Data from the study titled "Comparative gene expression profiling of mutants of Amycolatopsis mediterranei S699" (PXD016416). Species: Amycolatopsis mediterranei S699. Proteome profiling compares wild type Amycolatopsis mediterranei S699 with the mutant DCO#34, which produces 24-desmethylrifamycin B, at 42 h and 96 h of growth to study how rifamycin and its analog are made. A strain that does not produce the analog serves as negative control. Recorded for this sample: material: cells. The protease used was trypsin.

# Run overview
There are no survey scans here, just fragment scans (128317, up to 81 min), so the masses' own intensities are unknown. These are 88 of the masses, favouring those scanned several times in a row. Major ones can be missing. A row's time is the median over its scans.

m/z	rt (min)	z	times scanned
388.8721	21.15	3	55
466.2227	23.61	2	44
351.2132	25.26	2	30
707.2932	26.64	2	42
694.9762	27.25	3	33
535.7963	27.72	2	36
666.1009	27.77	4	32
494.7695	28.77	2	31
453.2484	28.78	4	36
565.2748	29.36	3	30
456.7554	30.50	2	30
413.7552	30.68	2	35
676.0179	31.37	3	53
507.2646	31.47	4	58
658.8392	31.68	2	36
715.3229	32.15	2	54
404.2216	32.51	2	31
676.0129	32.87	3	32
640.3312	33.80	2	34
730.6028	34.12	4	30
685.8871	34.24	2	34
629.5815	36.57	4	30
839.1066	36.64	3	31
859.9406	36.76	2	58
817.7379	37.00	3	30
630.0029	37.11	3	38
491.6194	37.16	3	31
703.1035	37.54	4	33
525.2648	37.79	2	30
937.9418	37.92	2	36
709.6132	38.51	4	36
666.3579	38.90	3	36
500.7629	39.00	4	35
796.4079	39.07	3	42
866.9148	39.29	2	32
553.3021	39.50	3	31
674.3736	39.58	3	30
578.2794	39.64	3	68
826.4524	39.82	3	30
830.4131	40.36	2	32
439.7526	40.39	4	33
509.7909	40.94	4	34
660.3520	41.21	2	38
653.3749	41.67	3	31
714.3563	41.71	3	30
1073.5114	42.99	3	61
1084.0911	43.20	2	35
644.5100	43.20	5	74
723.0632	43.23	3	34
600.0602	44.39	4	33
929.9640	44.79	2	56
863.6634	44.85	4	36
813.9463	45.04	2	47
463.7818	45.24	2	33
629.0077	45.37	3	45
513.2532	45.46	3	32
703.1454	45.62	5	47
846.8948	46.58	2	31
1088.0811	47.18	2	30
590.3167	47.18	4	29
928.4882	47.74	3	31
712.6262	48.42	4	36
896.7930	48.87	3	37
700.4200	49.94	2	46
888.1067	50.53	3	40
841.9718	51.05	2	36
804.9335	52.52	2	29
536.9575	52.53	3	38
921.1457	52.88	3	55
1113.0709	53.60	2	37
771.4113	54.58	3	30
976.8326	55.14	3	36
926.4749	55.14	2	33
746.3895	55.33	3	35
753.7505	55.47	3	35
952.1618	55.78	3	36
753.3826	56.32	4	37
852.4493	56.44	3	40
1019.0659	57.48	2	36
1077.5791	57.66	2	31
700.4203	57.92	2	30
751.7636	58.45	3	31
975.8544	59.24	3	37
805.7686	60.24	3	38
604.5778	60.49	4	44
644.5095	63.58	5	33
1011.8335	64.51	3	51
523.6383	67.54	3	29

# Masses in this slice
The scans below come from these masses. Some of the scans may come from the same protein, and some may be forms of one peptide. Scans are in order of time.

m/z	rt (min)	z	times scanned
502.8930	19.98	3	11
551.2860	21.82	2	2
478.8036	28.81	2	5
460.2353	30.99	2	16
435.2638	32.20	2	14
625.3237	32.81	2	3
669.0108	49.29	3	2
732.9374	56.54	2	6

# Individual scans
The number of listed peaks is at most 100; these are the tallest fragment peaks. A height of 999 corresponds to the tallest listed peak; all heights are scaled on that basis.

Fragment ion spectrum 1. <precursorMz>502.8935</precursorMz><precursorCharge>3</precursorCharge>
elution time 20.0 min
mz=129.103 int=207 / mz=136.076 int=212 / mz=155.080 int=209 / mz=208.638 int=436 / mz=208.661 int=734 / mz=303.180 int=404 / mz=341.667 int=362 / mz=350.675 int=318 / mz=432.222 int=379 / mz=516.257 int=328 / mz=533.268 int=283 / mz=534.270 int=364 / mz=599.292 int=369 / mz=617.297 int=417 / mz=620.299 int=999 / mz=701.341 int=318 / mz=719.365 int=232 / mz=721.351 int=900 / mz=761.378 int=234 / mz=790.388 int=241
Ranked matches: none found

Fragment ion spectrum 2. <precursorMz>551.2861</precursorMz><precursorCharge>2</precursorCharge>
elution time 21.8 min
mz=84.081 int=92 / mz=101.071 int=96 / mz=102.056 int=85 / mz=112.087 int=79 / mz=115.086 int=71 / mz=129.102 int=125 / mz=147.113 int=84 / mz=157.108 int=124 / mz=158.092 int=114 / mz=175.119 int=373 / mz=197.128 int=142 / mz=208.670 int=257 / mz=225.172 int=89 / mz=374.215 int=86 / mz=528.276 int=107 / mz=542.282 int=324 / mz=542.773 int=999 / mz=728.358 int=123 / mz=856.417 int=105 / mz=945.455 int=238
Ranked matches: {"RLEEAEQAR": "99%"}
Peak annotations: 101.071 Imm-Q | 102.056 Imm-E | 112.087 Imm-R-NH3 | 157.108 y1-H2O | 158.092 y1-NH3 | 175.119 y1 | 374.215 y3 | 528.276 b4 | 542.282 p-H2O 2+ | 542.773 p-NH3 2+ | 728.358 b6 | 856.417 b7 | 945.455 y8

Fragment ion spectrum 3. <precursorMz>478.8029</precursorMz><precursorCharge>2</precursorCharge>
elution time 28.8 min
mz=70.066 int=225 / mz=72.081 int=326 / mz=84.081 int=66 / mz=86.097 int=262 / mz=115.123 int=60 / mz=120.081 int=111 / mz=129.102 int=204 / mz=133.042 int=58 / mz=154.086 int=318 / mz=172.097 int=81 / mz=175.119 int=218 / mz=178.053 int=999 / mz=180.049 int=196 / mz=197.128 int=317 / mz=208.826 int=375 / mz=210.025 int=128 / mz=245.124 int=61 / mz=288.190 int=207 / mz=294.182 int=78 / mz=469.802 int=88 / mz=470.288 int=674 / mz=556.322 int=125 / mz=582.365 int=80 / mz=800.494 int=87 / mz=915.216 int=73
Ranked matches: none found

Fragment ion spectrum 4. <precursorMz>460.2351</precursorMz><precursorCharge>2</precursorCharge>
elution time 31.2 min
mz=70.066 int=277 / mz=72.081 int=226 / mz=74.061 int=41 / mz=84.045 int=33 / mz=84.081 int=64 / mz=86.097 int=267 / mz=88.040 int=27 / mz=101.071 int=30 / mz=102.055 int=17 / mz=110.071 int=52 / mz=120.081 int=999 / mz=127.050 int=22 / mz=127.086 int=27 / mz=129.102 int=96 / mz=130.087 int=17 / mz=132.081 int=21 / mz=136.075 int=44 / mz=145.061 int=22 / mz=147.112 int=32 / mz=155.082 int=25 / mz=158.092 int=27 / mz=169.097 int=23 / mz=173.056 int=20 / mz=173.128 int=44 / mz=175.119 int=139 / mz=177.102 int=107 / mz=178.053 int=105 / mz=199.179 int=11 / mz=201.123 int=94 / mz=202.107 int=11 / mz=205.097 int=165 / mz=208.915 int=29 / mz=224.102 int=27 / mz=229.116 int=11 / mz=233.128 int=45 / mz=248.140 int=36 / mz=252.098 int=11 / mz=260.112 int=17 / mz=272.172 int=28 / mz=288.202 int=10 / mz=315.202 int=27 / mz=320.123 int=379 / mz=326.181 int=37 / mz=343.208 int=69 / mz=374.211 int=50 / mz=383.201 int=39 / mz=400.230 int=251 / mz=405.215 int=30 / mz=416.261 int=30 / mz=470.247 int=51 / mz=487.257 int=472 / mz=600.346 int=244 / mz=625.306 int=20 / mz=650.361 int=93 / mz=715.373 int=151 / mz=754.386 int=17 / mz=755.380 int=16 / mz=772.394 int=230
Ranked matches: {"FGDLSGPAR": "99%"}
Peak annotations: 70.066 Imm-P | 86.097 Imm-L/I | 88.040 Imm-D | 120.081 Imm-F | 127.050 int(SG-H2O) | 127.086 int(GP-CO) | 145.061 int(SG) | 155.082 int(GP) | 158.092 y1-NH3 | 169.097 int(PA) | 173.056 int(GD) | 173.128 int(LS-CO) | 175.119 y1 | 177.102 a2 | 201.123 int(LS) | 205.097 b2 | 320.123 b3 | 326.181 y3-NH3 | 343.208 y3 | 383.201 y4-NH3 | 400.230 y4 | 487.257 y5 | 600.346 y6 | 715.373 y7 | 754.386 y8-H2O | 772.394 y8

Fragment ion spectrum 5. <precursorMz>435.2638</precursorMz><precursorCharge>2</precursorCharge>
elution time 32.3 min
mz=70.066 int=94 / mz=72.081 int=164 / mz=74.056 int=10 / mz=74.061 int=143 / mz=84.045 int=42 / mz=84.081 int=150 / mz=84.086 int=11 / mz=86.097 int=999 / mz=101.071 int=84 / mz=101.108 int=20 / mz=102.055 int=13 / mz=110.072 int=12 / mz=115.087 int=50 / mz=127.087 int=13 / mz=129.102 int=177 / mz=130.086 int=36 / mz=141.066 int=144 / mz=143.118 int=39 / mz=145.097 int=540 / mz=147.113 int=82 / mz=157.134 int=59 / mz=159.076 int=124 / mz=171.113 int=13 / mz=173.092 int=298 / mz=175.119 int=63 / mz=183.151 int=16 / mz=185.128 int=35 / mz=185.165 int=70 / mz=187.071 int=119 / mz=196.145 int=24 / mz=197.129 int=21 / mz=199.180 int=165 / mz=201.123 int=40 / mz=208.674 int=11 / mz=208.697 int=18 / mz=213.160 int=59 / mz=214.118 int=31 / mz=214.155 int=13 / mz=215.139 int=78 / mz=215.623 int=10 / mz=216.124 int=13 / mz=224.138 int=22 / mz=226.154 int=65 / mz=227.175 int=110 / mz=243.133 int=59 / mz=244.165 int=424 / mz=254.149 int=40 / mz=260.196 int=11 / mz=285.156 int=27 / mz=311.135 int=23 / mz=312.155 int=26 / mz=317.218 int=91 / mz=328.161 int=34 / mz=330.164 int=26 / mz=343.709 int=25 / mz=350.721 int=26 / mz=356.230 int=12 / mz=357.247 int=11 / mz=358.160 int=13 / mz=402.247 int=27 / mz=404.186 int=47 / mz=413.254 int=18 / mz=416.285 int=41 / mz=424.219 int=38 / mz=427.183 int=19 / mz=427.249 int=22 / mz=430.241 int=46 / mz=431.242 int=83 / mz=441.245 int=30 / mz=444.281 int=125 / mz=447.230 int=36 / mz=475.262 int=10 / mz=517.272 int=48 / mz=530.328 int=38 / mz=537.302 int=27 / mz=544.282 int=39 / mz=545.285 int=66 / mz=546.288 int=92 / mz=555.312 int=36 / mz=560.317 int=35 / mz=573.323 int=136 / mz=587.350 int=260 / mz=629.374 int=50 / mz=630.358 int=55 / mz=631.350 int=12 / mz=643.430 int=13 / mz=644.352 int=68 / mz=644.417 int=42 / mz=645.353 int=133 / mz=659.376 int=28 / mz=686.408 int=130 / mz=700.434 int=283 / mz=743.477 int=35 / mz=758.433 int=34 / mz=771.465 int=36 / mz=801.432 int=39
Ranked matches: unknown

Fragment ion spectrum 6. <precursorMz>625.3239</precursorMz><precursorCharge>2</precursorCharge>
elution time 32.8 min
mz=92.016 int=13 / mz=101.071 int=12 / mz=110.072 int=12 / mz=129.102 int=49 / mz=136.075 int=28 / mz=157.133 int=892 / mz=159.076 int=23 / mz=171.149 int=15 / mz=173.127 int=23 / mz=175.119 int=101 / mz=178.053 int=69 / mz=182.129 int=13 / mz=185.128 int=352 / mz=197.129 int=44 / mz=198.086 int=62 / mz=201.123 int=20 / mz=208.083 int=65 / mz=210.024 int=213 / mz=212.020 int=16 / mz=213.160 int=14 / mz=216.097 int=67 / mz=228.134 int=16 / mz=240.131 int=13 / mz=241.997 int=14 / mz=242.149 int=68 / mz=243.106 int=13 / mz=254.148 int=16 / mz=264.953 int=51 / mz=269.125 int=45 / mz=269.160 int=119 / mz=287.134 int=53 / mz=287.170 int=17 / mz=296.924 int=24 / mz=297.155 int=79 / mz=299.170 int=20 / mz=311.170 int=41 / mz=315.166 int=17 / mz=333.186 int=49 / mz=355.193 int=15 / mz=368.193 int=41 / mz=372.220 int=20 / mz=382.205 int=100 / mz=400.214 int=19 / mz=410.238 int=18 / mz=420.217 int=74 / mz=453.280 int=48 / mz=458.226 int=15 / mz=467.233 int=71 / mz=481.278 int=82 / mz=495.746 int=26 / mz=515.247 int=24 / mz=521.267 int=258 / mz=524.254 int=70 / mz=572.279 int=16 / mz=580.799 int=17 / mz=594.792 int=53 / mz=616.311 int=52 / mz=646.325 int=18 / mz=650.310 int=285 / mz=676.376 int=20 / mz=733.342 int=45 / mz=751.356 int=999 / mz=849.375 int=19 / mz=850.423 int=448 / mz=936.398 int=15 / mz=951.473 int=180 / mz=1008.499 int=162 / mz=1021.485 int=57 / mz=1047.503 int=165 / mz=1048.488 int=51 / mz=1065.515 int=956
Ranked matches: {"ALGGTVTETSSAR": "99%"}
Peak annotations: 157.133 a2 | 159.076 int(GT) | 173.127 int(TV-CO) | 175.119 y1 | 185.128 b2 | 198.086 int(GGT-H2O) | 201.123 int(TV) | 216.097 int(GGT) | 228.134 int(LGG) | 242.149 b3 | 299.170 b4 | 315.166 int(GGTV) | 333.186 y3 | 372.220 a5 | 382.205 b5-H2O | 400.214 b5 | 420.217 y4 | 467.233 y9-H2O 2+ | 481.278 b6-H2O | 495.746 y10-H2O 2+ | 521.267 y5 | 524.254 y11-H2O 2+ | 580.799 y12-H2O 2+ | 616.311 p-H2O 2+ | 650.310 y6 | 733.342 y7-H2O | 751.356 y7 | 850.423 y8 | 951.473 y9 | 1008.499 y10 | 1047.503 y11-H2O | 1048.488 y11-NH3 | 1065.515 y11

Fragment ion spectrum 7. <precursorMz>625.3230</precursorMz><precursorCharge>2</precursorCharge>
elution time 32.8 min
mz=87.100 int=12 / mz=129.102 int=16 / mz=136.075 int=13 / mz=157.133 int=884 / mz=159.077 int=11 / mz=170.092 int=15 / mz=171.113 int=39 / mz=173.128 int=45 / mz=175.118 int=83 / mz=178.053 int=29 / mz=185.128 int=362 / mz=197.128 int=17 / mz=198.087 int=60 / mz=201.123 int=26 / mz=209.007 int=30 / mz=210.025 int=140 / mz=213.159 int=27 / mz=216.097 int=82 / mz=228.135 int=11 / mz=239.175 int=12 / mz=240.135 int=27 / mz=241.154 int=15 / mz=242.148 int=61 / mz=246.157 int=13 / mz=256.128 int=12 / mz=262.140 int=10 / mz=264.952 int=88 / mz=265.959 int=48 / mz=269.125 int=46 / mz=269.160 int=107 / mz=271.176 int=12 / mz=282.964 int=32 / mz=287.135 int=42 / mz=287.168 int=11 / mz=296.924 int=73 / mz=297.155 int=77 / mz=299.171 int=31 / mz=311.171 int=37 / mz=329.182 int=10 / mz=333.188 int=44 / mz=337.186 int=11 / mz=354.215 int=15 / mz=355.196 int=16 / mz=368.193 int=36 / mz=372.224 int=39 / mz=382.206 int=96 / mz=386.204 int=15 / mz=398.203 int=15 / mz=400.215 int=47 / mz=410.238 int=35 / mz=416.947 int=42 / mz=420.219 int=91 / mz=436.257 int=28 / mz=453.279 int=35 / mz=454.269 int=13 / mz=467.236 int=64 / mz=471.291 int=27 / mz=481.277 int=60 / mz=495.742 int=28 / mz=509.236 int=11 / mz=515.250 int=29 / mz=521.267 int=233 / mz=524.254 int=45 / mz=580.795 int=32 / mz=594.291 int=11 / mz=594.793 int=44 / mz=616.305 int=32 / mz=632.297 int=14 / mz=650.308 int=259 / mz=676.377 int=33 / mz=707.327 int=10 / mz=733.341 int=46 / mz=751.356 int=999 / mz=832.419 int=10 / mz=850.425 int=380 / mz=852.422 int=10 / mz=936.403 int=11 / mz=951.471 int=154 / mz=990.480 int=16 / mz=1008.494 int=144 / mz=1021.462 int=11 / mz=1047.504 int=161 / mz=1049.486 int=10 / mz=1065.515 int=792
The same precursor as scan 6 and at about the same time. Shared peaks include that scan's y4, y5, y6, y7, y8, y9, y10 and y11.
Ranked matches: {"ALGGTVTETSSAR": "99%"}
Peak annotations: 157.133 a2 | 159.077 int(GT) | 171.113 int(LG) | 173.128 int(TV-CO) | 175.118 y1 | 185.128 b2 | 198.087 int(GGT-H2O) | 201.123 int(TV) | 216.097 int(GGT) | 228.135 int(LGG) | 242.148 b3 | 246.157 y2 | 271.176 a4 | 299.171 b4 | 329.182 int(LGGT) | 333.188 y3 | 372.224 a5 | 382.206 b5-H2O | 400.215 b5 | 420.219 y4 | 467.236 y9-H2O 2+ | 481.277 b6-H2O | 495.742 y10-H2O 2+ | 521.267 y5 | 524.254 y11-H2O 2+ | 580.795 y12-H2O 2+ | 632.297 y6-H2O | 650.308 y6 | 733.341 y7-H2O | 751.356 y7 | 832.419 y8-H2O | 850.425 y8 | 951.471 y9 | 990.480 y10-H2O | 1008.494 y10 | 1047.504 y11-H2O | 1065.515 y11

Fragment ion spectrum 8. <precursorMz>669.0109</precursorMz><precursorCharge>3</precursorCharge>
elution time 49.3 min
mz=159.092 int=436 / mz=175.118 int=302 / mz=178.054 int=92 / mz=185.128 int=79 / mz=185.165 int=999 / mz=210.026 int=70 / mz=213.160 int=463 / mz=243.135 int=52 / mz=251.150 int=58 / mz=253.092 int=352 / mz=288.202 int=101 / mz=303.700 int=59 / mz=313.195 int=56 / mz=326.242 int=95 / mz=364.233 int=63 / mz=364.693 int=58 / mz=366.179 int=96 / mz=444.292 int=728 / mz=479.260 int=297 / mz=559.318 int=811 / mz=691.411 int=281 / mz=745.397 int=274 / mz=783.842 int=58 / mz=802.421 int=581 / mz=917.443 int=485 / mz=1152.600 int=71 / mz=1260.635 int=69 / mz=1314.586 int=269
Ranked matches: {"LVLLHDPDGQDGWDGVLR": "99%"}
Peak annotations: 159.092 Imm-W | 175.118 y1 | 185.165 a2 | 213.160 b2 | 251.150 int(LH) | 253.092 int(HD) | 288.202 y2 | 326.242 b3 | 364.233 int(LLH) | 364.693 y6-NH3 2+ | 444.292 y4 | 479.260 int(LLHD) | 559.318 y5 | 691.411 b6 | 745.397 y6 | 783.842 y14 2+ | 802.421 y7 | 917.443 y8 | 1260.635 b12 | 1314.586 y12

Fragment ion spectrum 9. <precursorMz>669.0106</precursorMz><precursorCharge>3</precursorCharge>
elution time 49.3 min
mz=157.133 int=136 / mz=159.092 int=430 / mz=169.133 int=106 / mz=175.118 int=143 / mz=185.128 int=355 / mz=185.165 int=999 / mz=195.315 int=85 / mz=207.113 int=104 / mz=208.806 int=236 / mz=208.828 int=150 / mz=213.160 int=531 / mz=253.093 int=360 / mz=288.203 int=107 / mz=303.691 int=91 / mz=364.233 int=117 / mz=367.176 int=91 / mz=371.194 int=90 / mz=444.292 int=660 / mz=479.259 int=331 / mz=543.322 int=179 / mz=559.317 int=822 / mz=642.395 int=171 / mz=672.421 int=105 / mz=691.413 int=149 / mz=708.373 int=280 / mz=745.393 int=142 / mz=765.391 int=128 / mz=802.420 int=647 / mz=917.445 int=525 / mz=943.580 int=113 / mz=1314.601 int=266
Same precursor as scan 8 and at about the same time. Recurring here: that scan's y1, y2, y4, y5, y6, y7, y8 and y12.
Ranked matches: {"LVLLHDPDGQDGWDGVLR": "99%"}
Peak annotations: 159.092 Imm-W | 175.118 y1 | 185.165 a2 | 213.160 b2 | 253.093 int(HD) | 288.203 y2 | 364.233 int(LLH) | 444.292 y4 | 479.259 int(LLHD) | 559.317 y5 | 691.413 b6 | 745.393 y6 | 802.420 y7 | 917.445 y8 | 1314.601 y12

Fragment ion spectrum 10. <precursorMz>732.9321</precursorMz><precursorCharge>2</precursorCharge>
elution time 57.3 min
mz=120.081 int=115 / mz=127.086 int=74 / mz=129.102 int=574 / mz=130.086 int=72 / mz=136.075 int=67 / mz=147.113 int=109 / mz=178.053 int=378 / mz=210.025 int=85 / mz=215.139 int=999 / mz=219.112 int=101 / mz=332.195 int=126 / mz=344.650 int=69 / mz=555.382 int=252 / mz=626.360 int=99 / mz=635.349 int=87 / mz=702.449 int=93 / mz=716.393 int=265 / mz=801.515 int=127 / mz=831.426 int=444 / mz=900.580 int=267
Ranked matches: {"GPGGPAQVVFPVLVK": "90%"}
Peak annotations: 120.081 Imm-F | 127.086 a2 | 129.102 y1-H2O | 130.086 y1-NH3 | 147.113 y1 | 555.382 y5 | 702.449 y6 | 801.515 y7 | 900.580 y8

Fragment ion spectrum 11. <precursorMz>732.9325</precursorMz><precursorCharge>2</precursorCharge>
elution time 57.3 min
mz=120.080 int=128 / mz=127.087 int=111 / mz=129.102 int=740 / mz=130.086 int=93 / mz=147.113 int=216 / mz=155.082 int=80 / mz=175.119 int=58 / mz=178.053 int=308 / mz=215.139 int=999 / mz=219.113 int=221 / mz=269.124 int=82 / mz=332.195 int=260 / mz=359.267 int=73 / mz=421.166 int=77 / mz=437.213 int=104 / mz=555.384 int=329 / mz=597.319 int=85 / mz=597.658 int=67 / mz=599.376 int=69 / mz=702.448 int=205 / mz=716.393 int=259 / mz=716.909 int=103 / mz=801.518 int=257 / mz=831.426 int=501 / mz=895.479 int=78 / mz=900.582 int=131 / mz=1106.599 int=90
The same precursor as scan 10 and at about the same time. The peaks in common include scan 10's y1, y5, y6, y7 and y8.
Ranked matches: {"GPGGPAQVVFPVLVK": "99%"}
Peak annotations: 120.080 Imm-F | 127.087 a2 | 129.102 y1-H2O | 130.086 y1-NH3 | 147.113 y1 | 155.082 b2 | 269.124 b4 | 359.267 y3 | 437.213 b6 | 555.384 y5 | 702.448 y6 | 801.518 y7 | 900.582 y8 | 1106.599 b12

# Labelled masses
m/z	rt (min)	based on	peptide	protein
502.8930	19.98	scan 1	no label	-
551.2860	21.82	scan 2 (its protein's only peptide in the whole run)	RLEEAEQAR	Enoyl-CoA hydratase (A0A9R0P1Q7) (rests on one peptide)
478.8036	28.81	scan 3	no label	-
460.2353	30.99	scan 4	FGDLSGPAR	DUF3000 domain-containing protein (A0A9R0NV40)
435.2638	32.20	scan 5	no label	-
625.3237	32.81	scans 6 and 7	ALGGTVTETSSAR	DUF3000 domain-containing protein (A0A9R0NV40)
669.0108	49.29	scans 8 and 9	LVLLHDPDGQDGWDGVLR	DUF3000 domain-containing protein (A0A9R0NV40)
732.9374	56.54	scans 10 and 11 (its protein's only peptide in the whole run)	GPGGPAQVVFPVLVK	YtkA-like domain-containing protein (A0A9R0NQS6) (rests on one peptide)

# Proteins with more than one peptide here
- Scans 4, 6, 7, 8 and 9: 3 peptides of DUF3000 domain-containing protein (RAM_13430, A0A9R0NV40). These scans cover residues 55-72 and 112-133 of its 181 residues.